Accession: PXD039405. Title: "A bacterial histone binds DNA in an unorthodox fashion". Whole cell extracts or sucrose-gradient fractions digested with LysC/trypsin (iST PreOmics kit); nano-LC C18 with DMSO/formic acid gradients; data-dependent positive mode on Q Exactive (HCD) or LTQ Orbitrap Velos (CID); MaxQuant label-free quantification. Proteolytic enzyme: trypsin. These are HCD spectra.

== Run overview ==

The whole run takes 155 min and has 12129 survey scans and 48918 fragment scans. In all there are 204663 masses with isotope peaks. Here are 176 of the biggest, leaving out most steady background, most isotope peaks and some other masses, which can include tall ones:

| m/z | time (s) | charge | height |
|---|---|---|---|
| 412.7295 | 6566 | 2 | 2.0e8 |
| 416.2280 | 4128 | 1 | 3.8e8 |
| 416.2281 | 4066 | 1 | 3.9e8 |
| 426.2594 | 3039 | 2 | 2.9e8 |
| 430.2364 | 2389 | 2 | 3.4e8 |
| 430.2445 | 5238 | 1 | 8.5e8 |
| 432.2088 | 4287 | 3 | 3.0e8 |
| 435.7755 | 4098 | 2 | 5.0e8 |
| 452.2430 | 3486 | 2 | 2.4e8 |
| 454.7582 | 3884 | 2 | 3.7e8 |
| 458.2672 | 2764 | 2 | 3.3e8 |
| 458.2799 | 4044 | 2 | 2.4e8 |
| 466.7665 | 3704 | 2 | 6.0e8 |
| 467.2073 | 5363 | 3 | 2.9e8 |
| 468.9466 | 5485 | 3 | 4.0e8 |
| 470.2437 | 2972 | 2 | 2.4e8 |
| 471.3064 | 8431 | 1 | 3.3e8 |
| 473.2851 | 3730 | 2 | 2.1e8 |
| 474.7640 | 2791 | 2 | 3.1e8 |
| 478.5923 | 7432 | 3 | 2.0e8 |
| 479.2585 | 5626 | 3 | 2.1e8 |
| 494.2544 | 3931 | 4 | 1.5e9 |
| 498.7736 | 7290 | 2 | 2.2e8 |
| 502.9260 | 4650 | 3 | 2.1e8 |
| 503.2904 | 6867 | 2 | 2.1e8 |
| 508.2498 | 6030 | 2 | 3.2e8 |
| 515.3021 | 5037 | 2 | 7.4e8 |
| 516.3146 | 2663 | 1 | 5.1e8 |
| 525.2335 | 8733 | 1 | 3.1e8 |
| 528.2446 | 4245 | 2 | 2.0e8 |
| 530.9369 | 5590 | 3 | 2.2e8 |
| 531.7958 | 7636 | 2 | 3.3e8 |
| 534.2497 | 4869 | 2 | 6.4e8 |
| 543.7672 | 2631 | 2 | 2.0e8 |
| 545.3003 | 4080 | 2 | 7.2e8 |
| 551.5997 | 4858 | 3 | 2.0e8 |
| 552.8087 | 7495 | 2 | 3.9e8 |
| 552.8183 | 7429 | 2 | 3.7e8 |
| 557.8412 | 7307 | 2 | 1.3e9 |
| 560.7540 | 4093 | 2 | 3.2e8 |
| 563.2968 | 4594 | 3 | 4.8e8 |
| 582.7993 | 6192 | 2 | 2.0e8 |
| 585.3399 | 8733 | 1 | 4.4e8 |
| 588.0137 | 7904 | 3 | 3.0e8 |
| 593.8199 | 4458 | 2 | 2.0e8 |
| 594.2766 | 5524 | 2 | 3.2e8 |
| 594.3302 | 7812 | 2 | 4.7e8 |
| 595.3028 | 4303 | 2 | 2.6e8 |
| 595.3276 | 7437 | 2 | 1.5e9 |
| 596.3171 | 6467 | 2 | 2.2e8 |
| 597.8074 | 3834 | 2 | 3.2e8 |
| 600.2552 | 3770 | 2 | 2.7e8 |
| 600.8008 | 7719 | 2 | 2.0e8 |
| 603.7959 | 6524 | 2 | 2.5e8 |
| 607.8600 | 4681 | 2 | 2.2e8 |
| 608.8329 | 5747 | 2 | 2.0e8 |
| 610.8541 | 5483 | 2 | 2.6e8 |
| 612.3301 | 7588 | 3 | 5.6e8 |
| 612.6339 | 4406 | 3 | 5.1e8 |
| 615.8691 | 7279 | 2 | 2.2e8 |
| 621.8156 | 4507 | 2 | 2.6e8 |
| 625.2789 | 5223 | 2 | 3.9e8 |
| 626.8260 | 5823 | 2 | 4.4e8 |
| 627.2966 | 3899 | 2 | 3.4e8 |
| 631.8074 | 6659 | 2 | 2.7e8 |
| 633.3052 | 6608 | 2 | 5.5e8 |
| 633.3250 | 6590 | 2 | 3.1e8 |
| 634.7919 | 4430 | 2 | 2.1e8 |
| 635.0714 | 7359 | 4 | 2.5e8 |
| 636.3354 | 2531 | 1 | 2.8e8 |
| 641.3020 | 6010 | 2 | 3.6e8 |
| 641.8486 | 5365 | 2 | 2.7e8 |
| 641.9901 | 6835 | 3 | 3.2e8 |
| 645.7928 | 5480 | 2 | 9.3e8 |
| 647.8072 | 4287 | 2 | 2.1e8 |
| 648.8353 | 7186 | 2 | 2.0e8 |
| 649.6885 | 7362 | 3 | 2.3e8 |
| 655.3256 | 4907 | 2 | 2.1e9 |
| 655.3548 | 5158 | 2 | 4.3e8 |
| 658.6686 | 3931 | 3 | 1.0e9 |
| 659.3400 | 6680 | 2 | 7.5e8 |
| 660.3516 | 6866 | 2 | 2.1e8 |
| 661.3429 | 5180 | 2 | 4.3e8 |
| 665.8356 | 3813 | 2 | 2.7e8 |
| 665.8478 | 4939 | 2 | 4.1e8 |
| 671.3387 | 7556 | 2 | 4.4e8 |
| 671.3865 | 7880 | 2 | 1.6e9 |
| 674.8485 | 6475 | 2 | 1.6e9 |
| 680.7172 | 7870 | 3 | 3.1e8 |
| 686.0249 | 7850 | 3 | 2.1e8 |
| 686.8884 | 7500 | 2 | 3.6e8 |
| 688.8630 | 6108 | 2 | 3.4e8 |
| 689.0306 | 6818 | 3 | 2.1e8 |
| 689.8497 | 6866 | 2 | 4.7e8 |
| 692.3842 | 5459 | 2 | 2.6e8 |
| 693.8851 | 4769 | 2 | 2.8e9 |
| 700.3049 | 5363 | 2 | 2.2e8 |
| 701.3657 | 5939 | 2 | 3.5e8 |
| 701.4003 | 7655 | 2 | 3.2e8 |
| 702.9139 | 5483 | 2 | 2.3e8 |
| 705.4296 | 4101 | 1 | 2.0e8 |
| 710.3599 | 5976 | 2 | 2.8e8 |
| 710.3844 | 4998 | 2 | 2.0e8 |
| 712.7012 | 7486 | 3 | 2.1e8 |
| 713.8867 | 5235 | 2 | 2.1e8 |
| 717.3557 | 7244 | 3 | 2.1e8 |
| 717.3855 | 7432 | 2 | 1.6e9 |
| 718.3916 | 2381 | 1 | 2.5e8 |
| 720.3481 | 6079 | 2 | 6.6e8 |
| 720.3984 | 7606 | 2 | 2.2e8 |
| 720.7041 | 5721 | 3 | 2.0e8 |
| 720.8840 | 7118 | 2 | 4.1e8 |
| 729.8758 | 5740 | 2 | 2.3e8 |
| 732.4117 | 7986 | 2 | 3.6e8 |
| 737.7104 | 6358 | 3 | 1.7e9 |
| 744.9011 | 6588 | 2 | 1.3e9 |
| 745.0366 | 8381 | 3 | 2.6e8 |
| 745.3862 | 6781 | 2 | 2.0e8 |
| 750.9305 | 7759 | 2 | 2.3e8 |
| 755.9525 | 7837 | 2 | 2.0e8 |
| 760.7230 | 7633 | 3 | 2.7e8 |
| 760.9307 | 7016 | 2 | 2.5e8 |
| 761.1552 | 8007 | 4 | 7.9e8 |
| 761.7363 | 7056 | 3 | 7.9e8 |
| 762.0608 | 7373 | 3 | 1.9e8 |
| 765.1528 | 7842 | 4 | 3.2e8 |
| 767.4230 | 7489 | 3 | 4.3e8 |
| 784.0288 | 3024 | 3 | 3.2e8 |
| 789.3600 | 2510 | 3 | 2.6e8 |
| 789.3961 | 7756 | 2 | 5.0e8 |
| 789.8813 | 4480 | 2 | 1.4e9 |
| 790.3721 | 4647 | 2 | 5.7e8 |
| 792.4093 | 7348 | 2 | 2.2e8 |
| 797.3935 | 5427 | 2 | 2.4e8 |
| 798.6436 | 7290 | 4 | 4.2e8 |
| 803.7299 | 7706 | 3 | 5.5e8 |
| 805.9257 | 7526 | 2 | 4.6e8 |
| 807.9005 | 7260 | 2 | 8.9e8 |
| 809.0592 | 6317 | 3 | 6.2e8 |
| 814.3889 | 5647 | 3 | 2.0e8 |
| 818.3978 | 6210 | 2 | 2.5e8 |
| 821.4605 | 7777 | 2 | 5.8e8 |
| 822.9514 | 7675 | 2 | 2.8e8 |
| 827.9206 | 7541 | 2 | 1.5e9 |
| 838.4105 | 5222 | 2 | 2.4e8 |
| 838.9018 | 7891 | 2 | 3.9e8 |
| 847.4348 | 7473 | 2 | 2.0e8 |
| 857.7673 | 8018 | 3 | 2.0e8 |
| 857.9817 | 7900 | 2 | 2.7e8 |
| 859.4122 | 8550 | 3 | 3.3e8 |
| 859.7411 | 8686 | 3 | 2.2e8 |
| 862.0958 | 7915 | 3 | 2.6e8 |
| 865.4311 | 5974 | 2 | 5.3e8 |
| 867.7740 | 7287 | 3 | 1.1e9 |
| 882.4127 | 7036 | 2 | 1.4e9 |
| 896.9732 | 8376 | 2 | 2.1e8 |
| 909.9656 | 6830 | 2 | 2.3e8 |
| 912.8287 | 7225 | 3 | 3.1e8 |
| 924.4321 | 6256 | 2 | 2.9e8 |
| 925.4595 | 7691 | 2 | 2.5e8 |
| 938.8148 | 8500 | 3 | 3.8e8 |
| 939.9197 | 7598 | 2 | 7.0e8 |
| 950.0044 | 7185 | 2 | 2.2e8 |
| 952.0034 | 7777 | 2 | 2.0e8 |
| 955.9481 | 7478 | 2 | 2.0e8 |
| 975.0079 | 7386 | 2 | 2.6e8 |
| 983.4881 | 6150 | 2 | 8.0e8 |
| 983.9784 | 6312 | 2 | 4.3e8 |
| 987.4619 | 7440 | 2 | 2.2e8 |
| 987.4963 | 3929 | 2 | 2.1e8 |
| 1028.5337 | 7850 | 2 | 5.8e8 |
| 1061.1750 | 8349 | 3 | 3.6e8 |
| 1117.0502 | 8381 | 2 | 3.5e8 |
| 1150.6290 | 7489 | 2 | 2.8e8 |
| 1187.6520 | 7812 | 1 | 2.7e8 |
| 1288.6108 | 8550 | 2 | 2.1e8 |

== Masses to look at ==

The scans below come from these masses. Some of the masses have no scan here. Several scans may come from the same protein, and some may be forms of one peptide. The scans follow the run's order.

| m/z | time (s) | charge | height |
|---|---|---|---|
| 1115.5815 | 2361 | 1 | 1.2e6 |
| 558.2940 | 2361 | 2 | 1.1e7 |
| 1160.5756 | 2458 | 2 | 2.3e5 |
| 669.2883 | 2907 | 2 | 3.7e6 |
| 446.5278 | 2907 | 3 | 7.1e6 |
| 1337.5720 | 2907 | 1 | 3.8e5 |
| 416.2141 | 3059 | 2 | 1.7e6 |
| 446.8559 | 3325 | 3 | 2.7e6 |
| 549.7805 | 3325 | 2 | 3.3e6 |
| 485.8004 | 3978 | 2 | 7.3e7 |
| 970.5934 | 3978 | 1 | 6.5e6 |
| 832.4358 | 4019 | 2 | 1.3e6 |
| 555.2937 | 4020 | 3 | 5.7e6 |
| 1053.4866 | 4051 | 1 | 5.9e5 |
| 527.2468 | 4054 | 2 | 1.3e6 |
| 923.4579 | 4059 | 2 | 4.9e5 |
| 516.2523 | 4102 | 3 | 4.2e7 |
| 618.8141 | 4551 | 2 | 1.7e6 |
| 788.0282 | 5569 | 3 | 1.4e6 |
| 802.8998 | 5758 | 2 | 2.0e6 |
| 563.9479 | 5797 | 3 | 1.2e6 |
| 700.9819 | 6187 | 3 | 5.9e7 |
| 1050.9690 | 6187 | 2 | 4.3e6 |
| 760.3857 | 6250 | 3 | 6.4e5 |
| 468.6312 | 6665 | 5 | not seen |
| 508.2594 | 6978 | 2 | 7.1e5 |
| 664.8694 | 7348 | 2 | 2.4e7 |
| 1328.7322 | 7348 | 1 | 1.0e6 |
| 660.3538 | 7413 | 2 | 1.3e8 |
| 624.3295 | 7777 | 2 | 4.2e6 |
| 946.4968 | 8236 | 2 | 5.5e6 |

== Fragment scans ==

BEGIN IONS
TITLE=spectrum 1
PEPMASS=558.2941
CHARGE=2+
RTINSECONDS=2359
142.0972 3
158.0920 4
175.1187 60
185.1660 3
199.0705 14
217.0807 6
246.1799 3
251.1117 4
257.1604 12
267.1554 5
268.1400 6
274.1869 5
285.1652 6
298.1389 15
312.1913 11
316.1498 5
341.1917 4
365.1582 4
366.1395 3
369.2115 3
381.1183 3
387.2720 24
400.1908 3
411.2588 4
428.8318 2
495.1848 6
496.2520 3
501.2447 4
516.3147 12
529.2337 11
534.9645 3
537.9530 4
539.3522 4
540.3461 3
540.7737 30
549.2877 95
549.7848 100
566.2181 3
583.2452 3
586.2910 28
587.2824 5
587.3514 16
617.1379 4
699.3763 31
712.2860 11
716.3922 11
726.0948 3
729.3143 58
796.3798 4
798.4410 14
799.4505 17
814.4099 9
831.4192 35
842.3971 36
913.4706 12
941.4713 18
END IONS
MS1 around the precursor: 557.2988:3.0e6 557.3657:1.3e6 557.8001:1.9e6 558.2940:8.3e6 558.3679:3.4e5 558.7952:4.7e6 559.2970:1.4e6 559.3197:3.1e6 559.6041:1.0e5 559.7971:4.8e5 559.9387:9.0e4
Proposed sequence: QRDEAEIVR, probability 99%
From: Peptide methionine sulfoxide reductase MsrA (msrA, Q6MP12)
Fragment assignments: 158.0920 y1-17, 175.1187 y1, 257.1604 y2-17, 267.1554 b2-18, 268.1400 b2-17, 274.1869 y2, 285.1652 b2, 365.1582 b6^2, 387.2720 y3, 400.1908 b3, 516.3147 y4, 529.2337 b4, 549.2877 p-18^2, 549.7848 p-17^2, 583.2452 b5-17, 587.3514 y5, 699.3763 y6-17, 712.2860 b6-17, 716.3922 y6, 729.3143 b6, 831.4192 y7, 842.3971 b7, 913.4706 a8, 941.4713 b8
Likely interfering peptide: ESVVISGTHGK (2+), giving 217.0807 b2, 316.1498 b3, 341.1917 y3, 586.2910 y6, 798.4410 y8

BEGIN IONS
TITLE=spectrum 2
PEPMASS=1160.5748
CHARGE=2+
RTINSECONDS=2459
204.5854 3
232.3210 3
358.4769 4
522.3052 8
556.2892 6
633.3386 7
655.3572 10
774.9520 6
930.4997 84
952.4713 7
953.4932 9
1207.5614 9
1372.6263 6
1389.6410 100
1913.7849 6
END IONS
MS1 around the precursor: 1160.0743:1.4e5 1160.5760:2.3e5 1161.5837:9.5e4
Proposed sequence: not identified

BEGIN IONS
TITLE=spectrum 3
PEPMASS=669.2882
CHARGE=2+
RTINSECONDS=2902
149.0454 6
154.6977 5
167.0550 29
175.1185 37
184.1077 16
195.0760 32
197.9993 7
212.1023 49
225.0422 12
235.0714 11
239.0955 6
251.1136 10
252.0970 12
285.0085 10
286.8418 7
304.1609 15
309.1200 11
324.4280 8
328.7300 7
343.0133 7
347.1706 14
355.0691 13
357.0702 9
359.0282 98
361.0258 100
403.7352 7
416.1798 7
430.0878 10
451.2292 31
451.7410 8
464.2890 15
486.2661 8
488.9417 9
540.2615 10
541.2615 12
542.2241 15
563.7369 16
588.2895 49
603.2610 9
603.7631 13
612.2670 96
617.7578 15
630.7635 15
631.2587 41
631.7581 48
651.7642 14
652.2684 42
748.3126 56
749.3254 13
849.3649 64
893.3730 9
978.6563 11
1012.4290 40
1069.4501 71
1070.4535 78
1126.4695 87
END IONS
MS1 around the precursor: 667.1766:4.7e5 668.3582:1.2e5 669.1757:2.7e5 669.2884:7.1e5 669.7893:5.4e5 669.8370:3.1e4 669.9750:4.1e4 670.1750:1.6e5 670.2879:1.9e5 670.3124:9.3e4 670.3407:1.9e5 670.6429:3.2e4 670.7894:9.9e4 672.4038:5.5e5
Proposed sequence: NPGGYTC(cam)HFER, probability 99%
From: Peptide methionine sulfoxide reductase MsrA (msrA, Q6MP12)
Fragment assignments: 175.1185 y1, 184.1077 a2, 195.0760 b2-17, 212.1023 b2, 251.1136 b3-18, 252.0970 b3-17, 304.1609 y2, 309.1200 b4-17, 416.1798 y6-18^2, 451.2292 y3, 563.7369 y9^2, 588.2895 y4, 603.2610 y10-18^2, 603.7631 y10-18^2 isotope, 612.2670 y10^2, 748.3126 y5, 849.3649 y6, 1012.4290 y7, 1069.4501 y8, 1070.4535 y8 isotope, 1126.4695 y9

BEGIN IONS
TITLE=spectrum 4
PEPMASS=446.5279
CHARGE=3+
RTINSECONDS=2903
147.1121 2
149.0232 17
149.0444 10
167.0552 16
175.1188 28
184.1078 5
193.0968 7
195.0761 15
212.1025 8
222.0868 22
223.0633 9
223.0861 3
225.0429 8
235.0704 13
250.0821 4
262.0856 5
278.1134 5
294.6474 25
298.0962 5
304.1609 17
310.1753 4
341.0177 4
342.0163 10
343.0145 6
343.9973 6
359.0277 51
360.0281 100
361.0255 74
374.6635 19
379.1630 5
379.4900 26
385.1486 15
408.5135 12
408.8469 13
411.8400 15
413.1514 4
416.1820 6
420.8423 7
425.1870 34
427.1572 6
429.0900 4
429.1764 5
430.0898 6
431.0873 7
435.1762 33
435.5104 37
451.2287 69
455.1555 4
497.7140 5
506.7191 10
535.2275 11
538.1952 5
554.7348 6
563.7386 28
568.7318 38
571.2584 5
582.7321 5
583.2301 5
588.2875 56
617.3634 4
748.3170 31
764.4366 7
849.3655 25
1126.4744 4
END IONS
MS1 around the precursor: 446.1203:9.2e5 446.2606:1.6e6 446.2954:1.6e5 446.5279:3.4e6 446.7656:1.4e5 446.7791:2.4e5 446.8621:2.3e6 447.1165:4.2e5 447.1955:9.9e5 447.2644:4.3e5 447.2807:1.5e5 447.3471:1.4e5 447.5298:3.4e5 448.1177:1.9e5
The same neutral mass as scan 3, in a different charge state and at about the same time. The peaks in common include scan 3's y1, y2, y3, y4, y5, y6, y9 and y9^2.
Proposed sequence: NPGGYTC(cam)HFER, probability 99%
From: Peptide methionine sulfoxide reductase MsrA (msrA, Q6MP12)
Fragment assignments: 175.1188 y1, 184.1078 a2, 195.0761 b2-17, 212.1025 b2, 262.0856 internal-TC(cam), 278.1134 internal-GGY, 294.6474 y4^2, 298.0962 internal-C(cam)H, 304.1609 y2, 374.6635 y5^2, 379.1630 internal-GGYT, 408.5135 y10^3, 408.8469 y10^3 isotope, 416.1820 y6-18^2, 425.1870 y6^2, 451.2287 y3, 497.7140 y7-18^2, 506.7191 y7^2, 535.2275 y8^2, 554.7348 y9-18^2, 563.7386 y9^2, 571.2584 y4-17, 588.2875 y4, 748.3170 y5, 849.3655 y6, 1126.4744 y9

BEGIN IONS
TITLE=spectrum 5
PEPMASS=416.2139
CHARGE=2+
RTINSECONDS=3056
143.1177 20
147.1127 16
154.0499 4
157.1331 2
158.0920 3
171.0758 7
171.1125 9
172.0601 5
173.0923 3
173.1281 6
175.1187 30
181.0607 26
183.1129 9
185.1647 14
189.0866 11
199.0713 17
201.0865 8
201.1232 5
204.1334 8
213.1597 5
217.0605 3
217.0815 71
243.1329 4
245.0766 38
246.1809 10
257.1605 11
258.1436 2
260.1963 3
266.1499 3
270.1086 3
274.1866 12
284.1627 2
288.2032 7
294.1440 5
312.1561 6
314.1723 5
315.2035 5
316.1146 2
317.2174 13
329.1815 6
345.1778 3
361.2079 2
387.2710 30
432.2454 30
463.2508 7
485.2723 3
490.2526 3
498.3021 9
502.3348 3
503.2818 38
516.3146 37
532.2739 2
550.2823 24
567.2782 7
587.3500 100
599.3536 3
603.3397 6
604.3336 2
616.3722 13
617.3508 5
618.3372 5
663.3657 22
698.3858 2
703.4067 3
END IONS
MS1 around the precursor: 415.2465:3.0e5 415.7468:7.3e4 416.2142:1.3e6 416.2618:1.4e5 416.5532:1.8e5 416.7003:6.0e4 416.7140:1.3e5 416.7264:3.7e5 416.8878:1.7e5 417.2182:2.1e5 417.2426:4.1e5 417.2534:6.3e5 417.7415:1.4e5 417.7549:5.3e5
Relative to scan 1, the neutral mass is about 284.16 Da lighter. The peaks in common include that scan's y1, y2, y3, y4 and y5. Shifted by that mass: that scan's b4 to 245.0766 (b2 here).
Proposed sequence: DEAEIVR, probability 80%
From: Peptide methionine sulfoxide reductase MsrA (msrA, Q6MP12), if the peptide is right
Fragment assignments: 158.0920 y1-17, 173.0923 internal-EA-28, 175.1187 y1, 185.1647 internal-IV-28, 201.0865 internal-EA, 213.1597 internal-IV, 217.0815 a2, 243.1329 internal-EI, 245.0766 b2, 257.1605 y2-17, 274.1866 y2, 314.1723 internal-AEI, 316.1146 b3, 387.2710 y3, 498.3021 y4-18, 516.3146 y4, 587.3500 y5, 698.3858 y6-18

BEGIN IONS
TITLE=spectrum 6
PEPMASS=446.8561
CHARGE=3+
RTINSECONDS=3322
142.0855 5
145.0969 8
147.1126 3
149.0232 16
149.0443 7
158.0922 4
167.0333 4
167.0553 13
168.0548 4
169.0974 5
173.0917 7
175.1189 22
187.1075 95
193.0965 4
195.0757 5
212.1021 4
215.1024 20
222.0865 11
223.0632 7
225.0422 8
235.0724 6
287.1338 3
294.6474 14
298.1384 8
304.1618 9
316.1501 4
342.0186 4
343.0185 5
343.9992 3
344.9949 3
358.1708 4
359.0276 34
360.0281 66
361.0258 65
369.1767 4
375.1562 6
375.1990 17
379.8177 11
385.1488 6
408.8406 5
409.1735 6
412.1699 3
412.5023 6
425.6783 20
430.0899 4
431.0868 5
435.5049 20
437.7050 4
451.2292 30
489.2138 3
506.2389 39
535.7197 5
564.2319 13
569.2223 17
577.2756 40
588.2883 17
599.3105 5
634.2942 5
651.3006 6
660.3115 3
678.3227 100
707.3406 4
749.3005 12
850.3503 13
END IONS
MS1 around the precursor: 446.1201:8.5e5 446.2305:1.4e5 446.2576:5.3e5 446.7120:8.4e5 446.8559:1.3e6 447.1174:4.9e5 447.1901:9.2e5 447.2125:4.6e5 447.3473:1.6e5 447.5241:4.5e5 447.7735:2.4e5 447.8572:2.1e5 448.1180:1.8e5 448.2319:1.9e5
Proposed sequence: no reliable match

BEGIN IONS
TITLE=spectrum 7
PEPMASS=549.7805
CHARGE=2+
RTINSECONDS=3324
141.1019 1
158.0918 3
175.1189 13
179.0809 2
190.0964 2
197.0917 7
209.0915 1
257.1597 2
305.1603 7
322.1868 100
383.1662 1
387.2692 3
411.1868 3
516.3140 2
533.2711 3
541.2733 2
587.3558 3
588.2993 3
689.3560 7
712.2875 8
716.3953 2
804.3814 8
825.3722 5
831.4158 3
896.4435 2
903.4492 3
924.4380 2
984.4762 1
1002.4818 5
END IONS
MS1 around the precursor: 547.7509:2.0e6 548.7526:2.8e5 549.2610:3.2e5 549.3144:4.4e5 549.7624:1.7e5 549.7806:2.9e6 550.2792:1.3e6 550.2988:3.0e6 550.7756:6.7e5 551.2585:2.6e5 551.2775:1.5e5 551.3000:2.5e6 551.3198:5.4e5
Compared with scan 1, this peptide measures about 17.03 Da lighter. Shared peaks include scan 1's y1, y3, y4, y5, y6 and y7. Moved by the same mass: that scan's b3 to 383.1662, b6 to 712.2875, b7 to 825.3722, b8 to 924.4380.
Proposed sequence: (pyro)-QRDEAEIVR, probability 99%
From: Peptide methionine sulfoxide reductase MsrA (msrA, Q6MP12)
Fragment assignments: 158.0918 y1-17, 175.1189 y1, 257.1597 y2-17, 383.1662 b3, 387.2692 y3, 516.3140 y4, 541.2733 p-17^2, 587.3558 y5, 712.2875 b6, 716.3953 y6, 825.3722 b7, 831.4158 y7, 896.4435 a8, 924.4380 b8

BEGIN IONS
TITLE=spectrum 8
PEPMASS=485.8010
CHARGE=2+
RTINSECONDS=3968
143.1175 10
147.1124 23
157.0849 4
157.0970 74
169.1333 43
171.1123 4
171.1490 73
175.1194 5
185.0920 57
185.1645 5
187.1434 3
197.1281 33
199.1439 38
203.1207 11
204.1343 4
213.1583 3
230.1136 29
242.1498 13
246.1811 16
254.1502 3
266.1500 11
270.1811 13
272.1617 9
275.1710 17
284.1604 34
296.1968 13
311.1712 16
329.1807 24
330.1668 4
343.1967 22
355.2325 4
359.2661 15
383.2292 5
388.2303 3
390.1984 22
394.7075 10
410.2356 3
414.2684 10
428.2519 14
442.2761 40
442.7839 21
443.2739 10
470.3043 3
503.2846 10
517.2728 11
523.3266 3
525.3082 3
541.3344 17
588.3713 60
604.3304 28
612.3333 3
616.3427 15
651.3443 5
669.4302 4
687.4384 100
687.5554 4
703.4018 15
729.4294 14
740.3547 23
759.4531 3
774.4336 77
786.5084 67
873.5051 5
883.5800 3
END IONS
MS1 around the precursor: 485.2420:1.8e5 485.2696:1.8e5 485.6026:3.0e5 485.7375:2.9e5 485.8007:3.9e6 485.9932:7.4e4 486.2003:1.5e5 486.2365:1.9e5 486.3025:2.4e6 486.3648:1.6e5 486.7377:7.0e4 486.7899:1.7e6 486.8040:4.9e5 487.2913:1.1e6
Proposed sequence: SPVVTQIVK, probability 99%
From: Peptide methionine sulfoxide reductase MsrA (msrA, Q6MP12)
Fragment assignments: 147.1124 y1, 157.0970 a2, 169.1333 internal-PV-28, 185.0920 b2, 185.1645 internal-IV-28, 197.1281 internal-PV, 213.1583 internal-IV, 230.1136 internal-TQ, 242.1498 internal-QI, 246.1811 y2, 266.1500 b3-18, 284.1604 b3, 296.1968 internal-PVV, 311.1712 internal-VTQ-18, 329.1807 internal-VTQ, 343.1967 internal-TQI, 355.2325 a4, 359.2661 y3, 383.2292 b4, 428.2519 internal-VVTQ, 588.3713 y5, 612.3333 b6, 669.4302 y6-18, 687.4384 y6, 786.5084 y7
Likely interfering peptide: VVAVTIDAGK (2+), giving 199.1439 b2, 204.1343 y2, 270.1811 b3, 275.1710 y3, 390.1984 y4, 503.2846 y5, 604.3304 y6, 703.4018 y7, 774.4336 y8, 873.5051 y9

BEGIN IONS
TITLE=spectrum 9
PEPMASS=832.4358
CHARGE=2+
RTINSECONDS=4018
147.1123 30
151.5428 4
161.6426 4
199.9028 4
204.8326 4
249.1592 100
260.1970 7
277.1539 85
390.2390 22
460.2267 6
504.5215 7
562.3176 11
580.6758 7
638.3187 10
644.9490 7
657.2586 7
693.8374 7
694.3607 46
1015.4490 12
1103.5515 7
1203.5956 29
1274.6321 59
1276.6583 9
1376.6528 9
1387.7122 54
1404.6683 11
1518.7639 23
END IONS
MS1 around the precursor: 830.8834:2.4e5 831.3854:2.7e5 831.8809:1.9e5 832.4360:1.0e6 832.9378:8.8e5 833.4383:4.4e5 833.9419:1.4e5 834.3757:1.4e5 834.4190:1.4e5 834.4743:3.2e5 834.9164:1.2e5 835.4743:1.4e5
Proposed sequence: YIIAGTDRPDSNTLK, probability 90%
From: Putative flavoprotein (Bd1997, Q6MLL1)
Fragment assignments: 147.1123 y1, 249.1592 a2, 260.1970 y2, 277.1539 b2, 390.2390 b3, 562.3176 y5, 693.8374 b13-18^2, 694.3607 y13^2, 1203.5956 y11, 1274.6321 y12, 1387.7122 y13, 1404.6683 b13

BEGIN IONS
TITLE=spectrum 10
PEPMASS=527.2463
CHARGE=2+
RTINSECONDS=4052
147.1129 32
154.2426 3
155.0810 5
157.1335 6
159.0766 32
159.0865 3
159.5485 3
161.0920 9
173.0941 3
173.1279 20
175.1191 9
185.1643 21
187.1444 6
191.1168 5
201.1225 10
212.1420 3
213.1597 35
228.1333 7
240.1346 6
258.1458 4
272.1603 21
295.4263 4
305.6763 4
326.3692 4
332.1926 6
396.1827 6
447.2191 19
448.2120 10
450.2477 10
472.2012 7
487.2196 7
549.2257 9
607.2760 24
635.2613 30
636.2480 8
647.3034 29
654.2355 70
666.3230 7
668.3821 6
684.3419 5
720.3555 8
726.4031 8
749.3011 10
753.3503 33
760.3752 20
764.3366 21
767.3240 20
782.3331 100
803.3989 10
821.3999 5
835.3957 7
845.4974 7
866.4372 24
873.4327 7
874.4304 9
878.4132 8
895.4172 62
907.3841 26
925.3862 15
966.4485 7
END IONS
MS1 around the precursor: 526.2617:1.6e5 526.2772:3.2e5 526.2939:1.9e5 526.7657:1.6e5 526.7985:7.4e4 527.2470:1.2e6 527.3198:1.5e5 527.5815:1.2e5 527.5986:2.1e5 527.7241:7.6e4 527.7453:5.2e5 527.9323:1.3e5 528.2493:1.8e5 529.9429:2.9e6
Proposed sequence: SAIFYTSDK plus a sodium ion in place of a proton (+21.982 Da), site not determined, probability 90%
From: Peptide methionine sulfoxide reductase MsrA (msrA, Q6MP12)
Fragment assignments: 147.1129 y1, 159.0766 b2, 272.1603 b3, 448.2120 y7^2, 472.2012 y4, 635.2613 y5, 782.3331 y6, 895.4172 y7, 907.3841 b8, 966.4485 y8

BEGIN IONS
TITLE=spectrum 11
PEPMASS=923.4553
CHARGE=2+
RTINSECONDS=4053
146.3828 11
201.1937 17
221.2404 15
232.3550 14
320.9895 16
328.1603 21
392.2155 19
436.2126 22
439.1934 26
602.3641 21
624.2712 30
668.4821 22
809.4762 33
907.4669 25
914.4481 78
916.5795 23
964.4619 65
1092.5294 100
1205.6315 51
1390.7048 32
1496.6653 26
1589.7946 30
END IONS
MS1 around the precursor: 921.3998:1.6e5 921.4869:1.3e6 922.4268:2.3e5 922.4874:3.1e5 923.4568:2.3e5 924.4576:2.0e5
Proposed sequence: QQAQGQIQSAEAGLSSSR, probability 90%
From: FusA/NodT family protein (Bd0707, Q6MPY1)
Fragment assignments: 328.1603 b3, 436.2126 y4, 439.1934 b4-17, 624.2712 b6-17, 914.4481 p-18^2, 964.4619 y10, 1092.5294 y11, 1205.6315 y12, 1390.7048 y14, 1589.7946 y16

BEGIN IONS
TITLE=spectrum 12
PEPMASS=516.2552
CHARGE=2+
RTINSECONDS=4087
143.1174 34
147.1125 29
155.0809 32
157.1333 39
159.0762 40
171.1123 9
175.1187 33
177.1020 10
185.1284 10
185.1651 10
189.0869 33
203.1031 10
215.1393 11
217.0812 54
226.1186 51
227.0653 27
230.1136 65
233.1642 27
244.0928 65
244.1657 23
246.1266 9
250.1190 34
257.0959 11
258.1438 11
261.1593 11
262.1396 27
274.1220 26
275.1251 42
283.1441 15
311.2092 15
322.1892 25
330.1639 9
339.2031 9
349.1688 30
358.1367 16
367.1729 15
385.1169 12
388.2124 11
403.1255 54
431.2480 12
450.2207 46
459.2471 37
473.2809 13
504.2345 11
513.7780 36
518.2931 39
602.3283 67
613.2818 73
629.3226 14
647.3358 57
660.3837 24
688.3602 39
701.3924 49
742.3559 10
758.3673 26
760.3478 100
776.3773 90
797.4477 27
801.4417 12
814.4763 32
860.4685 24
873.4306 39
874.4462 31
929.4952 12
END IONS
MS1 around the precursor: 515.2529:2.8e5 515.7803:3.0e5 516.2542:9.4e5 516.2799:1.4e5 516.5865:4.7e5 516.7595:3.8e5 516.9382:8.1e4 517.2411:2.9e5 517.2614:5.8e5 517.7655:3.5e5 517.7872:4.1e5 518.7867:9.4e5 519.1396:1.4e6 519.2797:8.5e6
Compared with scan 10, this peptide measures about 21.98 Da lighter. The peaks in common include scan 10's b2 and y1. Moved by the same mass: that scan's y4 to 450.2207, y5 to 613.2818, y6 to 760.3478, y7 to 873.4306.
Proposed sequence: SAIFYTSDK, probability 99%
From: Peptide methionine sulfoxide reductase MsrA (msrA, Q6MP12)
Fragment assignments: 147.1125 y1, 159.0762 b2, 244.1657 a3, 262.1396 y2, 349.1688 y3, 450.2207 y4, 613.2818 y5, 760.3478 y6, 873.4306 y7
Likely interfering peptide: SELVEANLR (2+), giving 175.1187 y1, 217.0812 b2, 330.1639 b3, 473.2809 y4, 602.3283 y5, 701.3924 y6, 814.4763 y7

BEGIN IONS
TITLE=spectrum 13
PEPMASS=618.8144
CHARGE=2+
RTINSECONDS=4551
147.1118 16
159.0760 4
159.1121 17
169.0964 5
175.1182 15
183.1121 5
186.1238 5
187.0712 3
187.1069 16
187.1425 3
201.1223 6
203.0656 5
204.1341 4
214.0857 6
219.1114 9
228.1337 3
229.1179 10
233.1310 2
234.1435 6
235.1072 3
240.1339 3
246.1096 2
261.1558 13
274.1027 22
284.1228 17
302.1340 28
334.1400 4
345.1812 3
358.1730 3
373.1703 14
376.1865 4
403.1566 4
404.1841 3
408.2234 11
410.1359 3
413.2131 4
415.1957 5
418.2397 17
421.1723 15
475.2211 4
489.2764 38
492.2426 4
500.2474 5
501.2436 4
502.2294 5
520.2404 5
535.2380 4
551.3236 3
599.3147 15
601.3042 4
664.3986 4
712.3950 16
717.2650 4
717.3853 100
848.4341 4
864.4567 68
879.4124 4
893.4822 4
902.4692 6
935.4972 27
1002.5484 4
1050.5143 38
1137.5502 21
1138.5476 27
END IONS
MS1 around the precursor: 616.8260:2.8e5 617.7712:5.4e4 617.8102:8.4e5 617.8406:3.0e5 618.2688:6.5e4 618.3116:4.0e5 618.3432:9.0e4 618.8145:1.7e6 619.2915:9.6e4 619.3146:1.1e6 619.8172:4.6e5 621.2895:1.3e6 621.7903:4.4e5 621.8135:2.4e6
Proposed sequence: VSDAFVEAGSVR, probability 99%
From: FusA/NodT family protein (Bd0707, Q6MPY1)
Fragment assignments: 159.0760 internal-DA-28, 159.1121 a2, 169.0964 b2-18, 175.1182 y1, 187.0712 internal-DA, 187.1069 b2, 201.1223 internal-VE-28, 203.0656 internal-SD, 219.1114 internal-AF, 229.1179 internal-VE, 274.1027 internal-SDA, 284.1228 b3-18, 302.1340 b3, 334.1400 internal-DAF, 358.1730 internal-FVE-18, 373.1703 b4, 376.1865 internal-FVE, 418.2397 y4, 421.1723 internal-SDAF, 489.2764 y5, 492.2426 a5, 502.2294 b5-18, 520.2404 b5, 717.3853 y7, 864.4567 y8, 935.4972 y9, 1050.5143 y10, 1137.5502 y11, 1138.5476 y11 isotope

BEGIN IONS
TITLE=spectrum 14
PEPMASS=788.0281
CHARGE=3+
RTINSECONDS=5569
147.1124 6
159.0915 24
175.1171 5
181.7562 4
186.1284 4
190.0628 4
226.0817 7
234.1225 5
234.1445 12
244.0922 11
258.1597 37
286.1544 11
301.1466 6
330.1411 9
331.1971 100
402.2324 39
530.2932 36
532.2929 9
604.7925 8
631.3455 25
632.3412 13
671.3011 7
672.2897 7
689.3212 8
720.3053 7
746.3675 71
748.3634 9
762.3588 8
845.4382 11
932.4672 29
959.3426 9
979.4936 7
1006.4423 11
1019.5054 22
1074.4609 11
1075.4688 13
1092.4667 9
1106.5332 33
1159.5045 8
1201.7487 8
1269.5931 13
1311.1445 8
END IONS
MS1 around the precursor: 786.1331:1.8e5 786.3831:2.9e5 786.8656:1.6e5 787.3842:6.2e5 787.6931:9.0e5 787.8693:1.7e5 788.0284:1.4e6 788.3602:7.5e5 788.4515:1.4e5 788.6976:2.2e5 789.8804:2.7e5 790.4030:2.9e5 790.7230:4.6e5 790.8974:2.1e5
Proposed sequence: no reliable match

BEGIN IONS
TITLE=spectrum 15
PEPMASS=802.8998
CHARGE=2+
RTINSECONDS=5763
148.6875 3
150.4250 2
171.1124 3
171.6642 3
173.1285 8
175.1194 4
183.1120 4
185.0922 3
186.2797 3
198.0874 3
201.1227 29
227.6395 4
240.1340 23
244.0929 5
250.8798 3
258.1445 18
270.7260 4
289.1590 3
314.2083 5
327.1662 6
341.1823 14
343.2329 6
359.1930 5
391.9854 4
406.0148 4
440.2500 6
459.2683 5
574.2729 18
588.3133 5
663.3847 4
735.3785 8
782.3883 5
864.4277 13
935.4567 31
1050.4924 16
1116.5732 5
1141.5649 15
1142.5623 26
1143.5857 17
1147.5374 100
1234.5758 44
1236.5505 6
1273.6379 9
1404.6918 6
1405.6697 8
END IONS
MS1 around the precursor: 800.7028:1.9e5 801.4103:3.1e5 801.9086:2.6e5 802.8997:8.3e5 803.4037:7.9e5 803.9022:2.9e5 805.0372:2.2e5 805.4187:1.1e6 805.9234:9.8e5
Proposed sequence: VTGLSPDAEFEVQGR, probability 99%
From: FusA/NodT family protein (Bd0707, Q6MPY1)
Fragment assignments: 171.1124 internal-GL, 173.1285 a2, 175.1194 y1, 183.1120 b2-18, 185.0922 internal-SP, 201.1227 b2, 240.1340 b3-18, 258.1445 b3, 359.1930 internal-TGLS, 440.2500 b5-18, 459.2683 y4, 574.2729 y10^2, 588.3133 y5, 735.3785 y6, 864.4277 y7, 935.4567 y8, 1050.4924 y9, 1147.5374 y10, 1234.5758 y11, 1404.6918 y13

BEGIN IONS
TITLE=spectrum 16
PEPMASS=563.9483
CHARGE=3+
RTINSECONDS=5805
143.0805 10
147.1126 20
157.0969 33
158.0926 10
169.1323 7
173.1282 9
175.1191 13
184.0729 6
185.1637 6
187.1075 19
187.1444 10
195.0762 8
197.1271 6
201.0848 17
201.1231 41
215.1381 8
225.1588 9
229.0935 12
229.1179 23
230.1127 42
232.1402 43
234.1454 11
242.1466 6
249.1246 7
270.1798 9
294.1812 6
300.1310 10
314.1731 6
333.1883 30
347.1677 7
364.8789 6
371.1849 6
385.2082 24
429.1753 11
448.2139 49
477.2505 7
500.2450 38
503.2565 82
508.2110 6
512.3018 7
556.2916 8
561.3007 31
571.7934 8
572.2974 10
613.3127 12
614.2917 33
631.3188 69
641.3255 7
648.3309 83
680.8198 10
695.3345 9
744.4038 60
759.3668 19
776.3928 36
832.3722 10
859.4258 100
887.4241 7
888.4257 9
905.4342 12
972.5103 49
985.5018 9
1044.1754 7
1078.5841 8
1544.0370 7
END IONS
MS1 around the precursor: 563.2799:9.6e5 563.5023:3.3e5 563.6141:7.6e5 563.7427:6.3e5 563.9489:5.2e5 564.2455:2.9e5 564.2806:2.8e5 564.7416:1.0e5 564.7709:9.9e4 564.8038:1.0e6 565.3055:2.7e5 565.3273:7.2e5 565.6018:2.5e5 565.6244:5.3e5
Proposed sequence: NNAELVAAEQSLDSAR at M+2, probability 99%
From: FusA/NodT family protein (Bd0707, Q6MPY1)
Fragment assignments: 158.0926 y1-17, 175.1191 y1, 229.0935 b2, 300.1310 b3, 314.1731 internal-AEL, 333.1883 y3, 429.1753 b4, 448.2139 y4, 561.3007 y5, 641.3255 b6, 648.3309 y6, 695.3345 b7-17, 759.3668 y7-17, 776.3928 y7, 887.4241 y8-18, 888.4257 y8-18 isotope, 905.4342 y8

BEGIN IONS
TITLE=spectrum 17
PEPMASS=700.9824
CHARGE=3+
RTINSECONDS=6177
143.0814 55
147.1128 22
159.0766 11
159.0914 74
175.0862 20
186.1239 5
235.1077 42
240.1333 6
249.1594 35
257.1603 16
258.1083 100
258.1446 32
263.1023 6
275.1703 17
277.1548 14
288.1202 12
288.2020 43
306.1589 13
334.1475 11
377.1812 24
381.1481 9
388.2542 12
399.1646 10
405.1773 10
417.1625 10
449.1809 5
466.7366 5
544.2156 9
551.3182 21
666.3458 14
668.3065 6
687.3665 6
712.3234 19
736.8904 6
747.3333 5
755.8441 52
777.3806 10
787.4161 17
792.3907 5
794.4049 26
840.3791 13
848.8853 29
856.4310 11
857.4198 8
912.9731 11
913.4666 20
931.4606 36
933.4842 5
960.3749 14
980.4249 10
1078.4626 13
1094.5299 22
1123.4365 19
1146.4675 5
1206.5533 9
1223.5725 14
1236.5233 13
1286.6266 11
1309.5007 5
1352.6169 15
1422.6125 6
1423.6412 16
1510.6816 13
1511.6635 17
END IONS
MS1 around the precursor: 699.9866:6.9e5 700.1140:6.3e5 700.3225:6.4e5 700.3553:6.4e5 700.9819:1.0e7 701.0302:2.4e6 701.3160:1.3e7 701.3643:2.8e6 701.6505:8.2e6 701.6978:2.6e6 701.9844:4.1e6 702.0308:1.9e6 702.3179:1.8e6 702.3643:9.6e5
Proposed sequence: AADFWSAEEYHQDYLQK, probability 99%
From: Peptide methionine sulfoxide reductase MsrA (msrA, Q6MP12)
Fragment assignments: 143.0814 b2, 147.1128 y1, 159.0766 internal-SA, 159.0914 imm W, 235.1077 internal-DF-28, 249.1594 internal-YL-28, 257.1603 y2-18, 258.1083 b3, 258.1446 y2-17, 263.1023 internal-DF, 275.1703 y2, 277.1548 internal-YL, 288.1202 internal-SAE, 377.1812 a4, 388.2542 y3, 405.1773 b4, 417.1625 internal-SAEE, 449.1809 internal-DFW, 544.2156 internal-YHQD, 551.3182 y4, 666.3458 y5, 712.3234 y11^2, 747.3333 y12-17^2, 755.8441 y12^2, 777.3806 y6-17, 794.4049 y6, 848.8853 y13^2, 931.4606 y7, 1094.5299 y8, 1206.5533 y9-17, 1223.5725 y9, 1352.6169 y10, 1423.6412 y11, 1510.6816 y12

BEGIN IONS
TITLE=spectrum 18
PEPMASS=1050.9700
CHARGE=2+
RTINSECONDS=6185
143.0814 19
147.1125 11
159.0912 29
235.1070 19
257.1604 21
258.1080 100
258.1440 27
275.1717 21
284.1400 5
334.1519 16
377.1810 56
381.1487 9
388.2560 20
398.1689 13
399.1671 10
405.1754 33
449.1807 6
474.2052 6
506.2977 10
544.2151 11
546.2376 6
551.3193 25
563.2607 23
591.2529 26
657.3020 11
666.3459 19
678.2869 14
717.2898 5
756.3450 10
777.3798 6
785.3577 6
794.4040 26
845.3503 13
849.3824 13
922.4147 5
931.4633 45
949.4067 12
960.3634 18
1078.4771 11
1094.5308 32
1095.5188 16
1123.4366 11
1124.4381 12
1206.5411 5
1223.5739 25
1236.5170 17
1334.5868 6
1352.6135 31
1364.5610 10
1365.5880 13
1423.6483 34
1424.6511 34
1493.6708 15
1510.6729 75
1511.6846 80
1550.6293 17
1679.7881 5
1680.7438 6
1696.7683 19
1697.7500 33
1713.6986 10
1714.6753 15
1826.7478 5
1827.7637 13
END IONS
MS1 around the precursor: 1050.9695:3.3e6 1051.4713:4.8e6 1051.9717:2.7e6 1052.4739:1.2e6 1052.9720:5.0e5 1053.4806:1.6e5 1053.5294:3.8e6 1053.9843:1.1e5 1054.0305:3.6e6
Same neutral mass as scan 17, at another charge and at about the same time. Recurring here: that scan's y5, y6, y7, y8, y9, y10, y11 and y12.
Proposed sequence: AADFWSAEEYHQDYLQK, probability 99%
From: Peptide methionine sulfoxide reductase MsrA (msrA, Q6MP12)
Fragment assignments: 143.0814 b2, 147.1125 y1, 159.0912 imm W, 257.1604 y2-18, 258.1080 b3, 258.1440 y2-17, 275.1717 y2, 334.1519 internal-FW, 377.1810 a4, 381.1487 internal-HQD, 388.2560 y3, 405.1754 b4, 449.1807 internal-DFW, 544.2151 internal-YHQD, 551.3193 y4, 563.2607 a5, 591.2529 b5, 666.3459 y5, 678.2869 b6, 777.3798 y6-17, 794.4040 y6, 922.4147 y14^2, 931.4633 y7, 1094.5308 y8, 1206.5411 y9-17, 1223.5739 y9, 1334.5868 y10-18, 1352.6135 y10, 1423.6483 y11, 1424.6511 y11 isotope, 1493.6708 y12-17, 1510.6729 y12, 1511.6846 y12 isotope, 1550.6293 b13, 1696.7683 y13, 1713.6986 b14, 1826.7478 b15

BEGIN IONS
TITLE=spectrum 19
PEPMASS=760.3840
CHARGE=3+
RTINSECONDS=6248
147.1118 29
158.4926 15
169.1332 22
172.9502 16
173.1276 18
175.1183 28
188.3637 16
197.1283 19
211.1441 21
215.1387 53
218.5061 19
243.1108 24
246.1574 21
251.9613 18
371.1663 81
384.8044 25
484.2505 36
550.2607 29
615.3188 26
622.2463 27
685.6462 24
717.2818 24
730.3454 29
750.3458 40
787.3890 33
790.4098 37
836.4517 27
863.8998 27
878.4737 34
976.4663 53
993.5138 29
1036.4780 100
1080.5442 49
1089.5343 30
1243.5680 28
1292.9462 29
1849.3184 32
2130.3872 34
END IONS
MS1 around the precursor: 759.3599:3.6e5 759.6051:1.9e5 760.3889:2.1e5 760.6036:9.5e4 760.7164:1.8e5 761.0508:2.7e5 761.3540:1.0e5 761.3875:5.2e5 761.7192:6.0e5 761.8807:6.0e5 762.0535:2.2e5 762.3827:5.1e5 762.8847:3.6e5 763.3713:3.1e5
Proposed sequence: NQQLPLTVSYVGQTAEGAQM(ox)K, probability 90%
From: Chain length determinant protein (wzzB, P76372, Escherichia coli)
Fragment assignments: 147.1118 y1, 243.1108 b2, 371.1663 b3, 484.2505 b4, 550.2607 y5, 750.3458 y7, 787.3890 y8-64, 1036.4780 y10

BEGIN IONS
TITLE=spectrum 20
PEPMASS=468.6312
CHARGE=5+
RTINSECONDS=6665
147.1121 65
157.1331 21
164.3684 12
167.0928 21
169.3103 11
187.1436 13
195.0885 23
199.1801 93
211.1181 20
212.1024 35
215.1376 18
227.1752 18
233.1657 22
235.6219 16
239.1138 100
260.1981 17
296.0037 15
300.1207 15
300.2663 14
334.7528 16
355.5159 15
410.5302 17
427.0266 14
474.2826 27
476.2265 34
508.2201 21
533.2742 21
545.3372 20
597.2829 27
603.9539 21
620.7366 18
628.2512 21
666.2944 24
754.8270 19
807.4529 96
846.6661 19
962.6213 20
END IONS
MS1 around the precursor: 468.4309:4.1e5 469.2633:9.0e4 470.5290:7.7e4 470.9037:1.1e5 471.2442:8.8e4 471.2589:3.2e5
Proposed sequence: no confident match

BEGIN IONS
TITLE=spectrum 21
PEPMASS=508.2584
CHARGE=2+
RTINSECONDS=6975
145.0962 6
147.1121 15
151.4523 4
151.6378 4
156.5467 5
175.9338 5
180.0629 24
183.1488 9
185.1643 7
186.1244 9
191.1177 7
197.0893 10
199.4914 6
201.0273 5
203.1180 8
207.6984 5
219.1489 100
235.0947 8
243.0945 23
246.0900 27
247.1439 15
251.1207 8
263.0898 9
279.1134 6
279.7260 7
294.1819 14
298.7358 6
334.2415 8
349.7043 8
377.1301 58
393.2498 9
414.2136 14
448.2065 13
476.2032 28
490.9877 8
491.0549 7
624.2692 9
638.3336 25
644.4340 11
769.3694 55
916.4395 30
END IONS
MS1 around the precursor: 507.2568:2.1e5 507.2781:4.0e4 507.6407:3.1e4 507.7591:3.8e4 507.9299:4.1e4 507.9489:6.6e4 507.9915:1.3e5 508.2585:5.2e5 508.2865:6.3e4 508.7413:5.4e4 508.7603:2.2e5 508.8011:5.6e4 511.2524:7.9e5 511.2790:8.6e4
Proposed sequence: VFMMNVFK, probability 99%
From: Putative flavoprotein (Bd1997, Q6MLL1)
Fragment assignments: 147.1121 y1, 219.1489 a2, 235.0947 internal-MM-28, 246.0900 internal-MN, 247.1439 b2, 251.1207 internal-FM-28, 263.0898 internal-MM, 279.1134 internal-FM, 294.1819 y2, 377.1301 internal-MMN, 393.2498 y3, 638.3336 y5, 769.3694 y6, 916.4395 y7

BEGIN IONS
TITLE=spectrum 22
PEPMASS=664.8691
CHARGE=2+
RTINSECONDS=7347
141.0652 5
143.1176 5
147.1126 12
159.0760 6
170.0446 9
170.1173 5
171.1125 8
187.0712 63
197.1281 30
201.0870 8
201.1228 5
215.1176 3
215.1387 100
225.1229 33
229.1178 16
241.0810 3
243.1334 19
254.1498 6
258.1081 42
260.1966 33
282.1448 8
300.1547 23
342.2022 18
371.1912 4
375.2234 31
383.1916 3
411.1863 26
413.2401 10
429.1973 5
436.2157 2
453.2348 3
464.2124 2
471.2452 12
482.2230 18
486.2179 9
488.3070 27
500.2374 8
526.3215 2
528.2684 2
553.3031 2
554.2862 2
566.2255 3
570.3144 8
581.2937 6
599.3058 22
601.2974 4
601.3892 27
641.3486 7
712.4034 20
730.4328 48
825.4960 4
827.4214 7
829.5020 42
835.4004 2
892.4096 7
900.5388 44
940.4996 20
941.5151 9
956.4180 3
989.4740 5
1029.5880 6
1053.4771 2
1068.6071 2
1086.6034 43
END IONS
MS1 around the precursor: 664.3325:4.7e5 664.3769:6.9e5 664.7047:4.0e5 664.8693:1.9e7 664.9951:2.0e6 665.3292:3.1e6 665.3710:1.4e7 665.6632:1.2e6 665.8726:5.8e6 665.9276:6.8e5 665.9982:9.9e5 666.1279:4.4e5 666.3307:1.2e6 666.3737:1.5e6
Proposed sequence: ELGEAVEIIDLK, probability 99%
From: Putative flavoprotein (Bd1997, Q6MLL1)
Fragment assignments: 143.1176 internal-LG-28, 147.1126 y1, 159.0760 internal-GE-28, 171.1125 internal-LG, 187.0712 internal-GE, 201.0870 internal-EA, 201.1228 internal-VE-28, 215.1387 a2, 225.1229 b2-18, 229.1178 internal-VE, 243.1334 b2, 258.1081 internal-GEA, 260.1966 y2, 282.1448 b3-18, 300.1547 b3, 342.2022 internal-VEI, 371.1912 internal-LGEA, 375.2234 y3, 411.1863 b4-18, 413.2401 internal-AVEI, 429.1973 b4, 471.2452 internal-EIID, 482.2230 b5-18, 488.3070 y4, 500.2374 b5, 581.2937 b6-18, 599.3058 b6, 601.3892 y5, 730.4328 y6, 829.5020 y7, 900.5388 y8, 1029.5880 y9, 1086.6034 y10

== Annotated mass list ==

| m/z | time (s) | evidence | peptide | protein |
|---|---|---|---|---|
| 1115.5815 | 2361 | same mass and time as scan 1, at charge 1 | QRDEAEIVR | msrA |
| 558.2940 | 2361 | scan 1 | QRDEAEIVR | msrA |
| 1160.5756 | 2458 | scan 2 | unassigned | - |
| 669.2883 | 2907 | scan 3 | NPGGYTC(cam)HFER | msrA |
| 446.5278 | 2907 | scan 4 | NPGGYTC(cam)HFER | msrA |
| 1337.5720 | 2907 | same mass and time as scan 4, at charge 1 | NPGGYTC(cam)HFER | msrA |
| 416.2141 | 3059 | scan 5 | DEAEIVR (uncertain) | msrA, if the peptide is right |
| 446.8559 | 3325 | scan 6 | unassigned | - |
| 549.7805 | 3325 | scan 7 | (pyro)-QRDEAEIVR | msrA |
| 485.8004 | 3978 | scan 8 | SPVVTQIVK | msrA |
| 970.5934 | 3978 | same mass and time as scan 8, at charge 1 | SPVVTQIVK | msrA |
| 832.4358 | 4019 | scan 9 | YIIAGTDRPDSNTLK | Putative flavoprotein (Q6MLL1) |
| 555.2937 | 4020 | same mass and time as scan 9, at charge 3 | YIIAGTDRPDSNTLK | Putative flavoprotein (Q6MLL1) |
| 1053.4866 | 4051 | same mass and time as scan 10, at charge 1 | SAIFYTSDK + a sodium ion in place of a proton (+21.982 Da) (site open) | msrA |
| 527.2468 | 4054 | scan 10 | SAIFYTSDK with a sodium ion in place of a proton (+21.982 Da) (unlocalised) | msrA |
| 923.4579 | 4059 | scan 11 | QQAQGQIQSAEAGLSSSR | FusA/NodT family protein (Q6MPY1) |
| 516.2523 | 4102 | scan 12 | SAIFYTSDK | msrA |
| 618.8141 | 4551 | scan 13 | VSDAFVEAGSVR | FusA/NodT family protein (Q6MPY1) |
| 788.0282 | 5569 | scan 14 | unassigned | - |
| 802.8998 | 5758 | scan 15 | VTGLSPDAEFEVQGR | FusA/NodT family protein (Q6MPY1) |
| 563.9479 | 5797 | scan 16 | NNAELVAAEQSLDSAR at M+2 | FusA/NodT family protein (Q6MPY1) |
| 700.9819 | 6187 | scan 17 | AADFWSAEEYHQDYLQK | msrA |
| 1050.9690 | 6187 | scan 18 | AADFWSAEEYHQDYLQK | msrA |
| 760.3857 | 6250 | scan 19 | NQQLPLTVSYVGQTAEGAQM(ox)K | wzzB |
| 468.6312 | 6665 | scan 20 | unassigned | - |
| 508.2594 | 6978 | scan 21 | VFMMNVFK | Putative flavoprotein (Q6MLL1) |
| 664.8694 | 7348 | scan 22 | ELGEAVEIIDLK | Putative flavoprotein (Q6MLL1) |
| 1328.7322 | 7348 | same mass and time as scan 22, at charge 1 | ELGEAVEIIDLK | Putative flavoprotein (Q6MLL1) |
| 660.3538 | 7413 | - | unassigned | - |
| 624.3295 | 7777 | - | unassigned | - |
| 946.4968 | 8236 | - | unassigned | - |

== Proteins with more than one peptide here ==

- Scans 1, 3, 4, 7, 8, 10, 12, 17 and 18: 5 peptides of Peptide methionine sulfoxide reductase MsrA (msrA, Q6MP12). These scans cover residues 130-147 and 158-194 of its 200 residues. Scan 5 may belong here too.
- Scans 9, 21 and 22: 3 peptides of Putative flavoprotein (Bd1997, Q6MLL1). These scans cover residues 3-17, 28-39 and 138-145 of its 193 residues.
- Scans 11, 13, 15 and 16: 4 peptides of FusA/NodT family protein (Bd0707, Q6MPY1). These scans cover residues 47-62, 216-230, 254-271 and 359-370 of its 426 residues.